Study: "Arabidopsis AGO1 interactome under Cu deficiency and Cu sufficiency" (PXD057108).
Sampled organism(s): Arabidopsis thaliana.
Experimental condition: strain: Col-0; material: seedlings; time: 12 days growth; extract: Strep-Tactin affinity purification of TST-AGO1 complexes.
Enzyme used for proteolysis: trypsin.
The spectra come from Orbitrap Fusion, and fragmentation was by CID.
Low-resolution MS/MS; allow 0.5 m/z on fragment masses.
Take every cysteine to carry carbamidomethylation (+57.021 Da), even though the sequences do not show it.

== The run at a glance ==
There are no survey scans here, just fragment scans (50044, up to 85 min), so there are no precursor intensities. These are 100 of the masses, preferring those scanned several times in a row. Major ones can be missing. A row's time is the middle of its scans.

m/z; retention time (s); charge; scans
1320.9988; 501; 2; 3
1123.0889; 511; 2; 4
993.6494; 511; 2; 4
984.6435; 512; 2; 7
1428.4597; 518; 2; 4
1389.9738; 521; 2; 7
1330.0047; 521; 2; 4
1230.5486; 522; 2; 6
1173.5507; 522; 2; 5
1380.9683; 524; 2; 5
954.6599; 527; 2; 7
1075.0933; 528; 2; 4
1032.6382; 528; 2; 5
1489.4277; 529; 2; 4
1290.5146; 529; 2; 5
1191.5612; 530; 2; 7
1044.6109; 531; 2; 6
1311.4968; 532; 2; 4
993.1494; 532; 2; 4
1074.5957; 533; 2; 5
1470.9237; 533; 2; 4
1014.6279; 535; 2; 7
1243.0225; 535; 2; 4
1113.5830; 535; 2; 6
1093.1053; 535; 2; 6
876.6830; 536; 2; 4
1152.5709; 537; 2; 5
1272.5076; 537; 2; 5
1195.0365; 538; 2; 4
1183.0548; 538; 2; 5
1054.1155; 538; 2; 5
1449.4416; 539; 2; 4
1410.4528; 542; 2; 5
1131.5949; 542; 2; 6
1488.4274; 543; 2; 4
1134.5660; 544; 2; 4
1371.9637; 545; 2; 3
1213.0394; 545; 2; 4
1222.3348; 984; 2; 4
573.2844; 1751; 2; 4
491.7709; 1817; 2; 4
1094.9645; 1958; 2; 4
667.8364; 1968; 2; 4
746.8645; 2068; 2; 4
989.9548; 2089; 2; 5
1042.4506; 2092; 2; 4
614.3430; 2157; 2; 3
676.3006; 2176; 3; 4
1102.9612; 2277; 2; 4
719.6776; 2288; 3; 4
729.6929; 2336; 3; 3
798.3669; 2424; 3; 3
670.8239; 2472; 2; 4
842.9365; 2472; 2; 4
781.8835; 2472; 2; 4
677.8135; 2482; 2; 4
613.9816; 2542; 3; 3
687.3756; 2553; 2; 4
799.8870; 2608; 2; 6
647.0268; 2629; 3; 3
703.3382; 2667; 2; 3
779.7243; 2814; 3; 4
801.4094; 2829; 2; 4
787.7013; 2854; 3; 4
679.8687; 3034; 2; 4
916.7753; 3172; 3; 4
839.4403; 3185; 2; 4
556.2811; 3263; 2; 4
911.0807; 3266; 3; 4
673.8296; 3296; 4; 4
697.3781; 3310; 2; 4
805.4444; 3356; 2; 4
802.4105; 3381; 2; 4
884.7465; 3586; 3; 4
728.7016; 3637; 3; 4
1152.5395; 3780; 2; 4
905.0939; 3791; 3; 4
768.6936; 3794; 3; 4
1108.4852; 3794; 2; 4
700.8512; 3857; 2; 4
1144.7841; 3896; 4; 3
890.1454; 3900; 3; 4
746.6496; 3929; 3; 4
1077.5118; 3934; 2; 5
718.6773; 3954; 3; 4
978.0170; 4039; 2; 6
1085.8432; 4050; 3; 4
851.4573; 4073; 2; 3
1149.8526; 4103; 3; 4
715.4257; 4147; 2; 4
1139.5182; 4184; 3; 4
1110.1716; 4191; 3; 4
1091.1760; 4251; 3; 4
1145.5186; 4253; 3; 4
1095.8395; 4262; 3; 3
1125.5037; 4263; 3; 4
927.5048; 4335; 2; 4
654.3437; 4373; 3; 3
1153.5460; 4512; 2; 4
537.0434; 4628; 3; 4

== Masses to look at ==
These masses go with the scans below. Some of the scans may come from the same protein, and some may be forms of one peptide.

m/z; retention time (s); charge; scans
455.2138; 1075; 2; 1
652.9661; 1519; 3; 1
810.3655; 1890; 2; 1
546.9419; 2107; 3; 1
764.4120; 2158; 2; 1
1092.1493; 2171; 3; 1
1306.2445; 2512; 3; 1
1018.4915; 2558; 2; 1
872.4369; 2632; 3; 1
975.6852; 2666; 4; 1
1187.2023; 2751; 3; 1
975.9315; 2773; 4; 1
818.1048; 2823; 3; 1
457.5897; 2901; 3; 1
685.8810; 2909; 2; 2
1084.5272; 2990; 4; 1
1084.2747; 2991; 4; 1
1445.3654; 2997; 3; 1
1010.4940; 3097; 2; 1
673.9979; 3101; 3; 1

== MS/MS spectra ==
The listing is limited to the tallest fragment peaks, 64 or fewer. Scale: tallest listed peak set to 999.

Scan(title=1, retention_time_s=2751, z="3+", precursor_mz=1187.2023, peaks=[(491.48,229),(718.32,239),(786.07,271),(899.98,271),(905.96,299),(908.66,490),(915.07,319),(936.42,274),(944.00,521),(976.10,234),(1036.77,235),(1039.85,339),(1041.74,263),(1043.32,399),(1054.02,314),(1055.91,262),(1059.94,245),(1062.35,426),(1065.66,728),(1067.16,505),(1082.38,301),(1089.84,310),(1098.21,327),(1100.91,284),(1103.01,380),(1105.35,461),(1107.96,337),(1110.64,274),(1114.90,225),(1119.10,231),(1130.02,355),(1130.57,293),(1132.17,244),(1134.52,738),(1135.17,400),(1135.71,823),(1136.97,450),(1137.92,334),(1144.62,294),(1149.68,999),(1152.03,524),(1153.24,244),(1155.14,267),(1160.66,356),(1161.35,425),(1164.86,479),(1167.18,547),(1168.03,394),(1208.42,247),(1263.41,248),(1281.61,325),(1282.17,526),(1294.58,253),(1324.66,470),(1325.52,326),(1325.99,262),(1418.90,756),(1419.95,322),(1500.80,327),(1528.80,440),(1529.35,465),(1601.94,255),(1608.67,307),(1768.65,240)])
Matches:
1. ESGTQGYTSSWSSASGVANTYQTPHSEPVATENK via the M+1 peak: moderate
2. ESGTQ[Deamidated]GYTSSWSSASGVANTYQTPHSEPVATENK: very low
Source protein: GBF-interacting protein 1 N-terminal domain-containing protein (At1g29370, A0A178WAI2), if the peptide is right
What each peak is for the first candidate: {"1418.90": "y27^2+", "1065.66": "y20^2+", "1167.18": "b23-H2O^2+", "944.00": "y17^2+", "908.66": "y16^2+", "1324.66": "y25^2+", "1528.80": "y29^2+", "1062.35": "y30^3+", "1144.62": "y22^2+", "1100.91": "y21^2+", "1208.42": "y11", "491.48": "y4", "1114.90": "y32^3+"}

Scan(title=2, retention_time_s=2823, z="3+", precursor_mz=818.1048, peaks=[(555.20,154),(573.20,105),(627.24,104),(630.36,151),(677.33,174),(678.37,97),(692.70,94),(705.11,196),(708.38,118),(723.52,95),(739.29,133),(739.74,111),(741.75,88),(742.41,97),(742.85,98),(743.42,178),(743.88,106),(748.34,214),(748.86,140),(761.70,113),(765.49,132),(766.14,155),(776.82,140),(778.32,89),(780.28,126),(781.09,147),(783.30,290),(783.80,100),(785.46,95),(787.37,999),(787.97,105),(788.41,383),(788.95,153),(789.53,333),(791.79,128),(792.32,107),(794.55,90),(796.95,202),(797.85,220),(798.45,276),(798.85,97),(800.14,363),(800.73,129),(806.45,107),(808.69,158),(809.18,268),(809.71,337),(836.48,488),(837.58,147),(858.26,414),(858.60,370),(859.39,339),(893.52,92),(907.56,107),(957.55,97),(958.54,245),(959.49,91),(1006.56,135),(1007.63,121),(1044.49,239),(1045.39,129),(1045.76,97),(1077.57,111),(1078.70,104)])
Matches:
1. PSIEKPLAPSTSSLSVAPAESEVR: high
Source protein: GBF-interacting protein 1 N-terminal domain-containing protein (At1g29370, A0A178WAI2)
What each peak is: {"787.37": "y7", "836.48": "b8", "858.26": "y8", "809.18": "y16^2+", "1044.49": "y10", "748.34": "b15^2+ or b7-NH3", "705.11": "b14^2+", "555.20": "b5", "837.58": "b8 isotope", "765.49": "b7", "1045.39": "y10 isotope", "957.55": "y9"}

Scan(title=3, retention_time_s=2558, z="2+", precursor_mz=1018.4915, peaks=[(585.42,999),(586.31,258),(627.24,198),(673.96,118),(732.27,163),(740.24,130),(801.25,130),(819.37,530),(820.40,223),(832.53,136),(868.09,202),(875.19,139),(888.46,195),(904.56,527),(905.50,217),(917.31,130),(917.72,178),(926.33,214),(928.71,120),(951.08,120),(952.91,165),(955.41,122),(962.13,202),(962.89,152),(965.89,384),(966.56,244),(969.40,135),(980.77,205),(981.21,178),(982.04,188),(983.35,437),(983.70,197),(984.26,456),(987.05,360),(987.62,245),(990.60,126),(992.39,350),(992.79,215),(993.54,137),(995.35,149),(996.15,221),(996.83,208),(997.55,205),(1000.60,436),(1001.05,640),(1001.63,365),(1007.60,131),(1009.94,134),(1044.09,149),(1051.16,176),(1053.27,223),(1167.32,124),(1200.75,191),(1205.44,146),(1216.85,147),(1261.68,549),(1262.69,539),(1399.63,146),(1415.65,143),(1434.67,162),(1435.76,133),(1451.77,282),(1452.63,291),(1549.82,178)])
Matches:
1. TSNNASSLGGQSISM[Oxidation]PEALR: high
Source protein: GBF-interacting protein 1 N-terminal domain-containing protein (At1g29370, A0A178WAI2)
What each peak is: {"585.42": "y5", "1261.68": "y12", "1262.69": "y12 isotope", "819.37": "y7", "1452.63": "b15 isotope", "1451.77": "b15", "586.31": "y5 isotope", "820.40": "y7 isotope", "732.27": "y6", "1434.67": "b15-NH3", "832.53": "b9", "1435.76": "b15-NH3 isotope"}

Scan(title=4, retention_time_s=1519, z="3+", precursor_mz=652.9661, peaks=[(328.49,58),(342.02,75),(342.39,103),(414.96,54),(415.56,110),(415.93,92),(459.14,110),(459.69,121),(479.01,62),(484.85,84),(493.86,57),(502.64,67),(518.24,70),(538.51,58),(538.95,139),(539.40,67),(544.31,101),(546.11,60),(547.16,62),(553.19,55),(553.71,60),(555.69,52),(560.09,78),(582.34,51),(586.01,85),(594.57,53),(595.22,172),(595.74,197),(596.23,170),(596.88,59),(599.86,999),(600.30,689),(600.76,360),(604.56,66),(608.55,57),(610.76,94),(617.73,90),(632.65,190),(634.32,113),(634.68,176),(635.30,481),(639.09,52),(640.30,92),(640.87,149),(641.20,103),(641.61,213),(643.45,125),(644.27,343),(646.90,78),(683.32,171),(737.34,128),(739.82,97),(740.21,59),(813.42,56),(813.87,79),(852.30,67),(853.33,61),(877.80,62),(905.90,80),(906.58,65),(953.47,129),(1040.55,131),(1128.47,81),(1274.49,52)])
Matches:
1. GRSGSTHFSSTDSGNFQGK: very high
Source protein: GBF-interacting protein 1 N-terminal domain-containing protein (At1g29370, A0A178WAI2)
What each peak is: {"683.32": "b7", "1040.55": "y10", "953.47": "y9", "737.34": "y7", "459.69": "b9^2+", "634.32": "y18^3+", "415.56": "b8^2+", "342.39": "b7^2+", "544.31": "b11-H2O^2+", "739.82": "b15^2+", "610.76": "b12^2+", "905.90": "b18^2+", "518.24": "a6", "852.30": "y8", "546.11": "b6", "1274.49": "y12"}

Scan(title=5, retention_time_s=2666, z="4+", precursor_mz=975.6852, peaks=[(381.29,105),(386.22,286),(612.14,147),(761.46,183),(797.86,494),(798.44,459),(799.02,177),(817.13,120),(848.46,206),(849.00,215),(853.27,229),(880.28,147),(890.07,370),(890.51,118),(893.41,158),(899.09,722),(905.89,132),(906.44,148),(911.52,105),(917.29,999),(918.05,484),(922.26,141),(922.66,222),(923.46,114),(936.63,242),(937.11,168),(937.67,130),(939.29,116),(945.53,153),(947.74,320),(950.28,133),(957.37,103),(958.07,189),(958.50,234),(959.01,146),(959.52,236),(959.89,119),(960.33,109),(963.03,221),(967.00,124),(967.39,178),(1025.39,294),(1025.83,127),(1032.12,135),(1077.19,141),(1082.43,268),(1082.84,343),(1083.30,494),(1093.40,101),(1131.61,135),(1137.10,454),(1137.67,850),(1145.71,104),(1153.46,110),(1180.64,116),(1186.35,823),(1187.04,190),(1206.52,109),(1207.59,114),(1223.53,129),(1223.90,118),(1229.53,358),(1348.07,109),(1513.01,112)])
Matches:
1. NTEFYGDEHLGSTTNGNMVHTPATGNYDDSLETRR: high
Source protein: GBF-interacting protein 1 N-terminal domain-containing protein (At1g29370, A0A178WAI2)
What each peak is: {"917.29": "y16^2+", "1186.35": "y32^3+", "899.09": "y25^3+", "797.86": "y14^2+", "1137.10": "y31^3+", "1082.84": "y30^3+", "1025.39": "y28^3+ or b19-H2O^2+", "936.63": "y26^3+", "848.46": "y15^2+", "761.46": "y6", "1032.12": "y18^2+", "939.29": "b8-NH3", "1513.01": "b28^2+", "1153.46": "b21^2+", "1206.52": "b10", "1348.07": "y25^2+", "381.29": "y6^2+", "1093.40": "b9"}

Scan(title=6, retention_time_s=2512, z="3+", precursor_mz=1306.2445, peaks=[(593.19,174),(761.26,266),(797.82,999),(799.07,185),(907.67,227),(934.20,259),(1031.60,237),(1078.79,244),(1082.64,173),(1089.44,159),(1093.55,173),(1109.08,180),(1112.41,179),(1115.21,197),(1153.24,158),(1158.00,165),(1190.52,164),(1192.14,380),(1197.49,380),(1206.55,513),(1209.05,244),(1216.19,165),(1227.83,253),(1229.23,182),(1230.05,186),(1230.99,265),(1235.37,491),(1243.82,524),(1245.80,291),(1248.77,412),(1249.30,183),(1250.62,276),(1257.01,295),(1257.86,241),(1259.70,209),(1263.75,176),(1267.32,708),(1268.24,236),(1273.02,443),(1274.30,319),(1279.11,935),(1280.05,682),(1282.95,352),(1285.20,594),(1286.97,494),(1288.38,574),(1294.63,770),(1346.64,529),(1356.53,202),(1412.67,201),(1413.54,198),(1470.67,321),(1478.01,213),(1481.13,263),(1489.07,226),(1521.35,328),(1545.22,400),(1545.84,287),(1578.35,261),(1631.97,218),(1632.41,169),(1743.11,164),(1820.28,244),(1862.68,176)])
Matches:
1. NTEFYGDEHLGSTTN[Deamidated]GNM[Oxidation]VHTPATGNYDDSLETRR: very low
2. NTEFYGDEHLGSTTNGNM[Oxidation]VHTPATGNYDDSLETRR via the M+1 peak: very low
3. NTEFYGDEHLGSTTNGN[Deamidated]M[Oxidation]VHTPATGNYDDSLETRR: very low
Source protein: GBF-interacting protein 1 N-terminal domain-containing protein (At1g29370, A0A178WAI2), if the peptide is right
What each peak is for the first candidate: {"797.82": "y14^2+", "1206.55": "b10", "1521.35": "b28^2+", "1545.84": "y28^2+", "1250.62": "y10-H2O", "761.26": "y6", "1481.13": "y27^2+", "1631.97": "y30^2+", "1356.53": "y25^2+", "1412.67": "y26^2+", "1093.55": "b9", "1743.11": "b32^2+", "1153.24": "b21-H2O^2+"}

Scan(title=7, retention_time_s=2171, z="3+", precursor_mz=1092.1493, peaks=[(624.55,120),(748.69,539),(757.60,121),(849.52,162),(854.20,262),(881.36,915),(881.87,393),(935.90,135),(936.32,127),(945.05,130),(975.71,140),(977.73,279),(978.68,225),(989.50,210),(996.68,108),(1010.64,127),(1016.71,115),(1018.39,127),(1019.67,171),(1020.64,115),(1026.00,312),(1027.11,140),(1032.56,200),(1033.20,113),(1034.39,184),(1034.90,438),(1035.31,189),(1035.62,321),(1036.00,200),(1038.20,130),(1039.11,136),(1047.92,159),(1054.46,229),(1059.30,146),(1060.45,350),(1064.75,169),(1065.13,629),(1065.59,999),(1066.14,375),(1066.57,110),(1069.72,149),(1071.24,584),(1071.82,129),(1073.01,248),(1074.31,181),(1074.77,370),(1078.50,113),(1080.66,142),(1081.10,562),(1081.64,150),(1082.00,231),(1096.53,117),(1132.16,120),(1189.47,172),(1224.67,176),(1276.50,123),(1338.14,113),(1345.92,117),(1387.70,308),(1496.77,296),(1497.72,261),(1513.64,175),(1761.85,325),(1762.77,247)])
Matches:
1. QAQQQQHYGSHGYPNYYQSQTEM[Oxidation]SLER: high
Source protein: GBF-interacting protein 1 N-terminal domain-containing protein (At1g29370, A0A178WAI2)
What each peak is: {"1081.10": "b18-H2O^2+", "748.69": "b13-H2O^2+", "881.87": "y14^2+", "1060.45": "y17^2+", "1761.85": "y14", "1026.00": "b17^2+ or y25^3+", "1387.70": "y11", "1762.77": "y14 isotope", "1034.39": "b26^3+", "1224.67": "y10", "1513.64": "b13", "849.52": "b7", "1069.72": "b9", "757.60": "b13^2+", "1132.16": "y19^2+", "1096.53": "y9", "1078.50": "y9-H2O"}

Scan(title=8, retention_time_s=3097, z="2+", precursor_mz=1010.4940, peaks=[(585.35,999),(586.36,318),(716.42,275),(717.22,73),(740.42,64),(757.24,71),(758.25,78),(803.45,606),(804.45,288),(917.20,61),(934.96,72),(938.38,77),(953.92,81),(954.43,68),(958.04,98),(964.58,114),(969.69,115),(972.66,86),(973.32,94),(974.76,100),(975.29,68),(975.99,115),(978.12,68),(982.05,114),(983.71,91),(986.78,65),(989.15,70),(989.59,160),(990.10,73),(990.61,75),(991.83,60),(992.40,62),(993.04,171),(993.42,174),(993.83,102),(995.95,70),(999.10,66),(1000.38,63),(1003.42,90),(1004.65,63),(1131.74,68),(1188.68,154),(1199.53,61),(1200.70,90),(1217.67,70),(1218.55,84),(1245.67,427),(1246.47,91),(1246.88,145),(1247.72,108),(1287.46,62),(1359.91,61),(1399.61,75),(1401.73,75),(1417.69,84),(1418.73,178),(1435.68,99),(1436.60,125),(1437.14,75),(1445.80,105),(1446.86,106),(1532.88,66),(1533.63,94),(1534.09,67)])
Relative to scan 3, the neutral mass is about 15.99 Da lighter. Shared peaks include scan 3's y5. Shifted by that mass: scan 3's b15 to 1435.68, y6 to 716.42, y7 to 803.45, y12 to 1245.67.
Matches:
1. TSNNASSLGGQSISMPEALR: high
Source protein: GBF-interacting protein 1 N-terminal domain-containing protein (At1g29370, A0A178WAI2)
What each peak is: {"585.35": "y5", "803.45": "y7", "1245.67": "y12", "586.36": "y5 isotope", "716.42": "y6", "1418.73": "b15-NH3", "1188.68": "y11", "1446.86": "y14 isotope", "1445.80": "y14", "1435.68": "b15", "1246.47": "y12 isotope", "1003.42": "y9", "1417.69": "b15-H2O", "717.22": "y6 isotope", "757.24": "b8-H2O", "1217.67": "b13", "1131.74": "y10", "1000.38": "b11-NH3", "1199.53": "b13-H2O"}

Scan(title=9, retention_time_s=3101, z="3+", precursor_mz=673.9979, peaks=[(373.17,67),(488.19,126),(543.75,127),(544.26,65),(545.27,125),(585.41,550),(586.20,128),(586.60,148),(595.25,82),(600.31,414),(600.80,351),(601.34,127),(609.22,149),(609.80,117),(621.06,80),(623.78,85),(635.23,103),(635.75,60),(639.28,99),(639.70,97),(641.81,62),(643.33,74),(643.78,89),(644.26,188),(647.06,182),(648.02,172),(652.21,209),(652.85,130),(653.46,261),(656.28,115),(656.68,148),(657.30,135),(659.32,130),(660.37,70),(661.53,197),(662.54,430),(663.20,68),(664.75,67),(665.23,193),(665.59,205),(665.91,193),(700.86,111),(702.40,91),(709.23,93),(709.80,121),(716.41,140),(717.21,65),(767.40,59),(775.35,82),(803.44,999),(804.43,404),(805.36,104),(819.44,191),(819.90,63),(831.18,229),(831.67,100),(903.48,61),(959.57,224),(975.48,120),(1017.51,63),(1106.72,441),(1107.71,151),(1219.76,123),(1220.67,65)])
Same neutral mass as scan 8, in a different charge state and at about the same time. The peaks in common include that scan's y5, y6 and y7.
Matches:
1. TSNNASSLGGQSISMPEALR: high
Source protein: GBF-interacting protein 1 N-terminal domain-containing protein (At1g29370, A0A178WAI2)
What each peak is: {"803.44": "y7", "585.41": "y5", "662.54": "b7", "600.31": "b13-H2O^2+", "804.43": "y7 isotope", "609.22": "b13^2+", "716.41": "y6", "652.85": "b14^2+", "488.19": "b5 or y4", "831.67": "b17^2+", "623.78": "y12^2+", "595.25": "y11^2+", "775.35": "b8", "1017.51": "b11"}

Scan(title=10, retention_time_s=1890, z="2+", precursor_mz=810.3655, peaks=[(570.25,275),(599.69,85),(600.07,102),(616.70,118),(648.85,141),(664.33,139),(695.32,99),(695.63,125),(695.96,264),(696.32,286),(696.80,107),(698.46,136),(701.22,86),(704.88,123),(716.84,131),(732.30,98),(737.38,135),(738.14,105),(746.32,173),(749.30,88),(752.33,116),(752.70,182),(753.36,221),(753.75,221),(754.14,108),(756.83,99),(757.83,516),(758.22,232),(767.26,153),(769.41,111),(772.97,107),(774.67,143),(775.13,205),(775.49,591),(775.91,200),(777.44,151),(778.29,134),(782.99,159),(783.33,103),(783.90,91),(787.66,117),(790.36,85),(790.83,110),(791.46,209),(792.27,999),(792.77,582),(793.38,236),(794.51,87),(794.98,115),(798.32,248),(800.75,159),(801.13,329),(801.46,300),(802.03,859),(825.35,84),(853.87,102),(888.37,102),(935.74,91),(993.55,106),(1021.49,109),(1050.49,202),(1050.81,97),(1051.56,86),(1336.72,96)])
Matches:
1. [Gln->pyro-Glu]-QNVNMGSEINHEHK: high
Source protein: GBF-interacting protein 1 N-terminal domain-containing protein (At1g29370, A0A178WAI2)
What each peak is: {"801.13": "precursor-H2O^2+", "696.32": "b7-H2O", "570.25": "b5", "1050.49": "y9", "777.44": "y6", "664.33": "y5", "993.55": "y8", "1336.72": "b12", "825.35": "b8-H2O"}

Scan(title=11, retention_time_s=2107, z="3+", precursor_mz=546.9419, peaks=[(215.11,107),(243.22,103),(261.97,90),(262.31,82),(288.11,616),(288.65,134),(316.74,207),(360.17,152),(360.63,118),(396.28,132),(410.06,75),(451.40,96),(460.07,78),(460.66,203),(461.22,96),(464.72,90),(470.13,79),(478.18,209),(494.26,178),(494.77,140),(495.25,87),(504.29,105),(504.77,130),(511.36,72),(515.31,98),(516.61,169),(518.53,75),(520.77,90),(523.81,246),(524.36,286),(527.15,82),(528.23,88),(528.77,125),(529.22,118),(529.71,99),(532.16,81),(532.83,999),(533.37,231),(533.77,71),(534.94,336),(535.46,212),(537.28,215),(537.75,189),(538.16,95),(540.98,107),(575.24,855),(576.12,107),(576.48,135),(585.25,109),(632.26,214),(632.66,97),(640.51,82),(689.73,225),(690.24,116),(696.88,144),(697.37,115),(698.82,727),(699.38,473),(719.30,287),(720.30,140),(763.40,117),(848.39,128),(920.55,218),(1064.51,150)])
Matches:
1. LENIHIAESGPSESR: very high
Source protein: GBF-interacting protein 1 N-terminal domain-containing protein (At1g29370, A0A178WAI2)
What each peak is: {"532.83": "b10^2+", "575.24": "y5", "698.82": "y13^2+", "288.11": "y5^2+", "719.30": "y7", "523.81": "b10-H2O^2+", "920.55": "b8", "632.26": "y6", "478.18": "y4", "316.74": "y6^2+", "460.66": "b8^2+ or y9^2+", "360.17": "y7^2+", "1064.51": "b10", "396.28": "b7^2+", "848.39": "y8", "763.40": "y14^2+", "585.25": "y11^2+", "215.11": "a2", "576.12": "y5 isotope", "540.98": "precursor-H2O^3+", "504.29": "b9^2+", "243.22": "b2", "261.97": "y2", "470.13": "b4"}

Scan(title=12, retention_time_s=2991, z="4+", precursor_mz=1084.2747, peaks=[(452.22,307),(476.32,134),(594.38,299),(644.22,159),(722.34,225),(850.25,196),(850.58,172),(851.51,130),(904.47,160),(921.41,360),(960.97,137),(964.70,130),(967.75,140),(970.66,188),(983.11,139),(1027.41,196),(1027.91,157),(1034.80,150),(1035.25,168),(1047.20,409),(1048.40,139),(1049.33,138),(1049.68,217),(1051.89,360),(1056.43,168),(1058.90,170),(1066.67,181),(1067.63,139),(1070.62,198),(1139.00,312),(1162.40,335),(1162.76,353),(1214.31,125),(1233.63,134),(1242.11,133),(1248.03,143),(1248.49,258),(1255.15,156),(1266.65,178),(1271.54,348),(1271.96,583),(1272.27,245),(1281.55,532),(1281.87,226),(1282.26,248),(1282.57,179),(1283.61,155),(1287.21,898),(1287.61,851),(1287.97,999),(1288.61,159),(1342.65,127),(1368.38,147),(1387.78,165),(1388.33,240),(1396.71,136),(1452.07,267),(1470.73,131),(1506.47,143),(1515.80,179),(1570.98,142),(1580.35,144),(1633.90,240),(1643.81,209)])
Matches:
1. TMSGVPTNTYYNLQAQQQLQLQHQQQQQQAQQAAGGYR: high
Source protein: GBF-interacting protein 1 N-terminal domain-containing protein (At1g29370, A0A178WAI2)
What each peak is: {"1287.21": "y33^3+", "1287.61": "y12-H2O", "921.41": "y9", "452.22": "y4", "594.38": "y6", "722.34": "y7", "904.47": "y9-NH3", "1506.47": "b26-H2O^2+", "476.32": "b5"}

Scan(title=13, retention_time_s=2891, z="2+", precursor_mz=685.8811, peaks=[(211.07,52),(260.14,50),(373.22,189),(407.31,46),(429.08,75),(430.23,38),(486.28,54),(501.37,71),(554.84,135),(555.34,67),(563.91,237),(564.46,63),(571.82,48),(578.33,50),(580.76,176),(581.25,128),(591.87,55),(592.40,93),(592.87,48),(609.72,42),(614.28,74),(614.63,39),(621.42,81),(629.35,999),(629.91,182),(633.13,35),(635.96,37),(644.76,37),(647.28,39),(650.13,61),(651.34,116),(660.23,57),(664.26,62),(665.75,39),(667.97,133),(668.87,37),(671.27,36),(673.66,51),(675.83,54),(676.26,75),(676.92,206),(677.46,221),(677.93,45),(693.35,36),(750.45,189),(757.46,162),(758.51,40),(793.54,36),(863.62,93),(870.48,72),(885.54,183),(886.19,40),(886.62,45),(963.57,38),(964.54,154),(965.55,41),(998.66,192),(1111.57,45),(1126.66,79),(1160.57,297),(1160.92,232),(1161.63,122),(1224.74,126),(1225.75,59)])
Matches:
1. LPPVTLGDGISSSK: very high
Source protein: a variant or close relative of GBF-interacting protein 1 N-terminal domain-containing protein (At1g29370, A0A178WAI2)
What each peak is: {"629.35": "y13^2+", "1160.57": "y12", "676.92": "precursor-H2O^2+", "750.45": "y8", "580.76": "y12^2+", "964.54": "y10", "1224.74": "b13", "863.62": "y9", "621.42": "b6", "1225.75": "b13 isotope", "211.07": "b2", "578.33": "y6", "407.31": "b4", "965.55": "y10 isotope", "963.57": "b10", "793.54": "b8", "693.35": "y7"}

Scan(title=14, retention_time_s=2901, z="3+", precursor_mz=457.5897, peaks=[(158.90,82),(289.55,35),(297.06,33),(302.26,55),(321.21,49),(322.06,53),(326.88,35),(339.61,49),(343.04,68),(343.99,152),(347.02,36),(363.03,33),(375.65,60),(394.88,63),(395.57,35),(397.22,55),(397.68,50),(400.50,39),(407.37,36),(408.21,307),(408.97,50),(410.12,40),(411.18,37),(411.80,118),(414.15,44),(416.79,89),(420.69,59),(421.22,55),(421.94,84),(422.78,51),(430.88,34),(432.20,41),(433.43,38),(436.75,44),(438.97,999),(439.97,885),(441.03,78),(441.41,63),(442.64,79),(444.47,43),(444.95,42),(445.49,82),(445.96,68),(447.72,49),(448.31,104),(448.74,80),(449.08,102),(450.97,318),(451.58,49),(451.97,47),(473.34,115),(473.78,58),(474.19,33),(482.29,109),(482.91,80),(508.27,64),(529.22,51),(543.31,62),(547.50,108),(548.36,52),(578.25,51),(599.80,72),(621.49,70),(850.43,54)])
The same neutral mass as scan 13, in a different charge state and at about the same time. The peaks in common include that scan's b4, b6 and y6.
Matches:
1. LPPVTLGDGISSSK: high
Source protein: a variant or close relative of GBF-interacting protein 1 N-terminal domain-containing protein (At1g29370, A0A178WAI2)
What each peak is: {"408.21": "y4", "473.34": "b10-H2O^2+", "482.29": "b10^2+", "416.79": "b9-H2O^2+", "621.49": "b6", "508.27": "b5", "850.43": "b9", "578.25": "y6", "321.21": "y3", "407.37": "b4"}

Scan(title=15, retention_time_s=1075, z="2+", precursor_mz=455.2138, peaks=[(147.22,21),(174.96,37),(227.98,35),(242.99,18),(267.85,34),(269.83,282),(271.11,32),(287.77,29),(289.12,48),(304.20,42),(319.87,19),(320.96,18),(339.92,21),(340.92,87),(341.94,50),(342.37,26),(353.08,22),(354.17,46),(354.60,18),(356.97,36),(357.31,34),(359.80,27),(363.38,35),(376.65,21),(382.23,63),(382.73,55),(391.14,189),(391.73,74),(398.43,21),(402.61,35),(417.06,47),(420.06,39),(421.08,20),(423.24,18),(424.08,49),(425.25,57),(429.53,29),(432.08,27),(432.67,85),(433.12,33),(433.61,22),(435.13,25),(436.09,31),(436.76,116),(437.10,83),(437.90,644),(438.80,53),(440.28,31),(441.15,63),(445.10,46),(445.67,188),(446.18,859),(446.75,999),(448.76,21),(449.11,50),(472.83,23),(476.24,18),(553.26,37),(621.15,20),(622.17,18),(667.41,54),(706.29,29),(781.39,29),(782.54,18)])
Matches:
1. GANNTYNR: very high
Source protein: GBF-interacting protein 1 N-terminal domain-containing protein (At1g29370, A0A178WAI2)
What each peak is: {"446.18": "precursor-H2O^2+", "391.14": "y6^2+", "441.15": "b5-NH3", "667.41": "y5", "289.12": "y2", "553.26": "y4", "271.11": "y2-H2O", "440.28": "b5-H2O", "781.39": "y6", "782.54": "y6 isotope"}

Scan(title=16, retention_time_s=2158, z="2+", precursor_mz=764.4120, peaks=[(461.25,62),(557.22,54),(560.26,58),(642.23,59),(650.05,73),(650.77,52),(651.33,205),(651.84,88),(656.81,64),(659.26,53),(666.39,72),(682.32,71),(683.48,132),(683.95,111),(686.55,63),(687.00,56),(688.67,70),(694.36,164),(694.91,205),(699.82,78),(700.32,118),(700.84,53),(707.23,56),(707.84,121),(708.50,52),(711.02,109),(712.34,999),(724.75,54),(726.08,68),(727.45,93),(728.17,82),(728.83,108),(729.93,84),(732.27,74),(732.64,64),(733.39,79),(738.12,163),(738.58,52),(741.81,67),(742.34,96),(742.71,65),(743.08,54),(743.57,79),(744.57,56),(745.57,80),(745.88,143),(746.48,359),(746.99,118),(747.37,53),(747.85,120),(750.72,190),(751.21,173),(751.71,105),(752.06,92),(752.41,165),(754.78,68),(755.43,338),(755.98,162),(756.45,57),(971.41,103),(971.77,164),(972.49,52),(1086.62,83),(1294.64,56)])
Matches:
1. LLSQDPFHEVKSK: very high
Source protein: GBF-interacting protein 1 N-terminal domain-containing protein (At1g29370, A0A178WAI2)
What each peak is: {"755.43": "precursor-H2O^2+", "651.33": "y11^2+", "971.77": "y8", "707.84": "y12^2+", "727.45": "y6", "1086.62": "y9", "461.25": "y4", "1294.64": "b11", "557.22": "b5"}

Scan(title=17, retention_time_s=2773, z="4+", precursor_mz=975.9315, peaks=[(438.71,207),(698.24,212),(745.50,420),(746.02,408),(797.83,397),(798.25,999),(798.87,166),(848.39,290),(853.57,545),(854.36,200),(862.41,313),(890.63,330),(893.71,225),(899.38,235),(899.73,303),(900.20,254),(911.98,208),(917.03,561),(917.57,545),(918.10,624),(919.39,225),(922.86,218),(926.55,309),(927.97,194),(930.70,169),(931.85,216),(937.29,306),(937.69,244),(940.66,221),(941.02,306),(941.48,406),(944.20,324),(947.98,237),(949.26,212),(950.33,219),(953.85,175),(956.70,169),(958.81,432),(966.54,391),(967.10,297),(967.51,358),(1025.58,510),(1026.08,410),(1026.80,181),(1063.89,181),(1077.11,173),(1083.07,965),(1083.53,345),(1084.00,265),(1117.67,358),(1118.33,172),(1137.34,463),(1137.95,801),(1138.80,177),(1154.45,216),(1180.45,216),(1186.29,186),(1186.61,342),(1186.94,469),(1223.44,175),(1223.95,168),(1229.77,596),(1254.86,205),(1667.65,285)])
Relative to scan 5, this peptide measures about 0.99 Da heavier. Recurring here: that scan's y14^2+, y15^2+, y25^3+, y30^3+, y31^3+ and y32^3+.
Matches:
1. NTEFYGDEHLGSTTN[Deamidated]GNMVHTPATGNYDDSLETRR: low
2. N[Deamidated]TEFYGDEHLGSTTNGNMVHTPATGNYDDSLETRR: very low
3. NTEFYGDEHLGSTTNGN[Deamidated]MVHTPATGNYDDSLETRR: very low
The site of the modification is ambiguous.
Source protein: GBF-interacting protein 1 N-terminal domain-containing protein (At1g29370, A0A178WAI2), if the peptide is right
What each peak is for the first candidate: {"1083.07": "y30^3+", "1025.58": "y28^3+", "1137.34": "y31^3+", "745.50": "y20^3+", "797.83": "y14^2+", "966.54": "y17^2+", "1117.67": "y20^2+", "1186.61": "y32^3+", "848.39": "y15^2+", "1667.65": "b15", "899.38": "y25^3+", "1154.45": "y9", "438.71": "y7^2+", "1063.89": "y29^3+"}

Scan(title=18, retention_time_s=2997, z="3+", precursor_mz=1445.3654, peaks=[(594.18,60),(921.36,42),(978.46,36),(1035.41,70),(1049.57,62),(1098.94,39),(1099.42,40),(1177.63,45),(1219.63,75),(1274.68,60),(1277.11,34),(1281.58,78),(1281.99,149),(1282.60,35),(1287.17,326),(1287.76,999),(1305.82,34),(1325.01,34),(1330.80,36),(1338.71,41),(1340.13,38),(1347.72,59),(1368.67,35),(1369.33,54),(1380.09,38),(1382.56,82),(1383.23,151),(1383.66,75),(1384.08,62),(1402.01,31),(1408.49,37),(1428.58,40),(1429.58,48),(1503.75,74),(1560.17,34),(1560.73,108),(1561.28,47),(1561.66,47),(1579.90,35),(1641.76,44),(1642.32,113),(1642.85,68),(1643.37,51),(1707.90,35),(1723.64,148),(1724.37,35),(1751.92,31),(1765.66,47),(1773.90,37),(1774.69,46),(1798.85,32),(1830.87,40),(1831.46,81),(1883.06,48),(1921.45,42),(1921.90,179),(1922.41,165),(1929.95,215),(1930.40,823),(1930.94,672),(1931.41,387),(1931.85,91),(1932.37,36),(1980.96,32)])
Same neutral mass as scan 12, at another charge and at about the same time. Recurring here: scan 12's y6, y9 and y33^3+.
Matches:
1. TMSGVPTNTYYNLQAQQQLQLQHQQQQQQAQQAAGGYR: high
Source protein: GBF-interacting protein 1 N-terminal domain-containing protein (At1g29370, A0A178WAI2)
What each peak is: {"1287.76": "y12-H2O", "1930.40": "y33^2+", "1287.17": "y33^3+", "1921.90": "y33-NH3^2+", "1723.64": "y29^2+", "1560.73": "y27^2+", "1382.56": "y24^2+", "1035.41": "b10-NH3", "1049.57": "y10", "594.18": "y6", "1177.63": "y11", "921.36": "y9", "1830.87": "y31^2+", "1773.90": "y30^2+", "1305.82": "y12", "1751.92": "b16-H2O"}

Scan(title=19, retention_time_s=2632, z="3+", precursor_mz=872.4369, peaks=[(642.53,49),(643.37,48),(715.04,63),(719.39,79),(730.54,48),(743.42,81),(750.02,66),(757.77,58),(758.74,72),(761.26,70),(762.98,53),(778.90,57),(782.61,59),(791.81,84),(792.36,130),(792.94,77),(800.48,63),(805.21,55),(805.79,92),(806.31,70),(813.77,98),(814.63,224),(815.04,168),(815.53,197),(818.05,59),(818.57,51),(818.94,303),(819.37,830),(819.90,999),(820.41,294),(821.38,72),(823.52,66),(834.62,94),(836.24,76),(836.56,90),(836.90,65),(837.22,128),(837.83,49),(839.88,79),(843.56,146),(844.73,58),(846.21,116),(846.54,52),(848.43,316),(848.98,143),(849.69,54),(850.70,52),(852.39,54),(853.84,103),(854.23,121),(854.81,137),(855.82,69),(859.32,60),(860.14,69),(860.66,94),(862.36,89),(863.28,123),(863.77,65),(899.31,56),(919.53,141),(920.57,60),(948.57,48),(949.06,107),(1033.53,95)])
Matches:
1. GDQYLKDRLENIHIAESGPSESR via the M+1 peak: very low
Source protein: GBF-interacting protein 1 N-terminal domain-containing protein (At1g29370, A0A178WAI2), if the peptide is right
What each peak is: {"819.90": "y15^2+", "848.43": "y8", "815.04": "y21^3+", "919.53": "y9", "791.81": "b13^2+", "719.39": "y7", "920.57": "y9 isotope"}

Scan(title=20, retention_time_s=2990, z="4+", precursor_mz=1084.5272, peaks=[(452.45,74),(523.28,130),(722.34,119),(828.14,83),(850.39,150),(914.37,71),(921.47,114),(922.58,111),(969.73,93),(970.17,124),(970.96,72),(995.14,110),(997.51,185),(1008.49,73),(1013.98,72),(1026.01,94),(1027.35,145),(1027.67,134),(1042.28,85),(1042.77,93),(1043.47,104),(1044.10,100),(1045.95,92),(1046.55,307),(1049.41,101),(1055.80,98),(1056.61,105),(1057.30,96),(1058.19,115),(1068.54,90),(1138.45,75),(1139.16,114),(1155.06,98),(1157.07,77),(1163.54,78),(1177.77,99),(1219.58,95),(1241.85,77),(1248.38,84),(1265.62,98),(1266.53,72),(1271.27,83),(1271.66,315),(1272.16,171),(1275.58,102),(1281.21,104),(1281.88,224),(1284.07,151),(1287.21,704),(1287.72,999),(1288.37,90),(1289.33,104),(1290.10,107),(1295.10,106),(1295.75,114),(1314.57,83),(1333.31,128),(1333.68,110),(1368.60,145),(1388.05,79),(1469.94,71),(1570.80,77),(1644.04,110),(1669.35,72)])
Matches:
1. TMSGVPTNTYYNLQAQQQLQLQHQQQQQQAQQAAGGYR via the M+1 peak: moderate
2. TMSGVPTNTYYNLQAQQQ[Deamidated]LQLQHQQQQQQAQQAAGGYR: very low
Source protein: GBF-interacting protein 1 N-terminal domain-containing protein (At1g29370, A0A178WAI2), if the peptide is right
What each peak is for the first candidate: {"1287.72": "y12-H2O", "1287.21": "y33^3+", "850.39": "y8", "523.28": "y5", "722.34": "y7", "921.47": "y9", "1049.41": "y10", "1177.77": "y11", "1155.06": "y20^2+", "1219.58": "y21^2+", "1570.80": "b14", "914.37": "y16^2+"}

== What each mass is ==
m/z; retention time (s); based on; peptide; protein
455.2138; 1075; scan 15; GANNTYNR; GBF-interacting protein 1 N-terminal domain-containing protein (A0A178WAI2)
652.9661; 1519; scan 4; GRSGSTHFSSTDSGNFQGK; GBF-interacting protein 1 N-terminal domain-containing protein (A0A178WAI2)
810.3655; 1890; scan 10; [Gln->pyro-Glu]-QNVNMGSEINHEHK; GBF-interacting protein 1 N-terminal domain-containing protein (A0A178WAI2)
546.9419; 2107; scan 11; LENIHIAESGPSESR; GBF-interacting protein 1 N-terminal domain-containing protein (A0A178WAI2)
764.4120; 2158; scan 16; LLSQDPFHEVKSK; GBF-interacting protein 1 N-terminal domain-containing protein (A0A178WAI2)
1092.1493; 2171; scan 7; QAQQQQHYGSHGYPNYYQSQTEM[Oxidation]SLER; GBF-interacting protein 1 N-terminal domain-containing protein (A0A178WAI2)
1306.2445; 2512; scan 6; NTEFYGDEHLGSTTN[Deamidated]GNM[Oxidation]VHTPATGNYDDSLETRR (only a guess); GBF-interacting protein 1 N-terminal domain-containing protein (A0A178WAI2), if the peptide is right
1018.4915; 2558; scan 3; TSNNASSLGGQSISM[Oxidation]PEALR; GBF-interacting protein 1 N-terminal domain-containing protein (A0A178WAI2)
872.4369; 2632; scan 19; GDQYLKDRLENIHIAESGPSESR via the M+1 peak (only a guess); GBF-interacting protein 1 N-terminal domain-containing protein (A0A178WAI2), if the peptide is right
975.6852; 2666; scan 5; NTEFYGDEHLGSTTNGNMVHTPATGNYDDSLETRR; GBF-interacting protein 1 N-terminal domain-containing protein (A0A178WAI2)
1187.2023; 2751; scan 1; ESGTQGYTSSWSSASGVANTYQTPHSEPVATENK via the M+1 peak (uncertain); GBF-interacting protein 1 N-terminal domain-containing protein (A0A178WAI2), if the peptide is right
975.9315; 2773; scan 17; NTEFYGDEHLGSTTN[Deamidated]GNMVHTPATGNYDDSLETRR (uncertain); GBF-interacting protein 1 N-terminal domain-containing protein (A0A178WAI2), if the peptide is right
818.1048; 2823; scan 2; PSIEKPLAPSTSSLSVAPAESEVR; GBF-interacting protein 1 N-terminal domain-containing protein (A0A178WAI2)
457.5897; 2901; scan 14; LPPVTLGDGISSSK; a variant or close relative of GBF-interacting protein 1 N-terminal domain-containing protein (A0A178WAI2)
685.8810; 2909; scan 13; LPPVTLGDGISSSK; a variant or close relative of GBF-interacting protein 1 N-terminal domain-containing protein (A0A178WAI2)
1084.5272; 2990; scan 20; TMSGVPTNTYYNLQAQQQLQLQHQQQQQQAQQAAGGYR via the M+1 peak (uncertain); GBF-interacting protein 1 N-terminal domain-containing protein (A0A178WAI2), if the peptide is right
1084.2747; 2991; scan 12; TMSGVPTNTYYNLQAQQQLQLQHQQQQQQAQQAAGGYR; GBF-interacting protein 1 N-terminal domain-containing protein (A0A178WAI2)
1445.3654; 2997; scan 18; TMSGVPTNTYYNLQAQQQLQLQHQQQQQQAQQAAGGYR; GBF-interacting protein 1 N-terminal domain-containing protein (A0A178WAI2)
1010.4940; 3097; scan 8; TSNNASSLGGQSISMPEALR; GBF-interacting protein 1 N-terminal domain-containing protein (A0A178WAI2)
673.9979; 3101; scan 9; TSNNASSLGGQSISMPEALR; GBF-interacting protein 1 N-terminal domain-containing protein (A0A178WAI2)

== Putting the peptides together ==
- Scans 2, 3, 4, 5, 7, 8, 9, 10, 11, 12, 13, 14, 15, 16 and 18: 11 peptides of GBF-interacting protein 1 N-terminal domain-containing protein (At1g29370, A0A178WAI2) or of its close relatives. Scans 1, 6, 17, 19 and 20 may belong here too.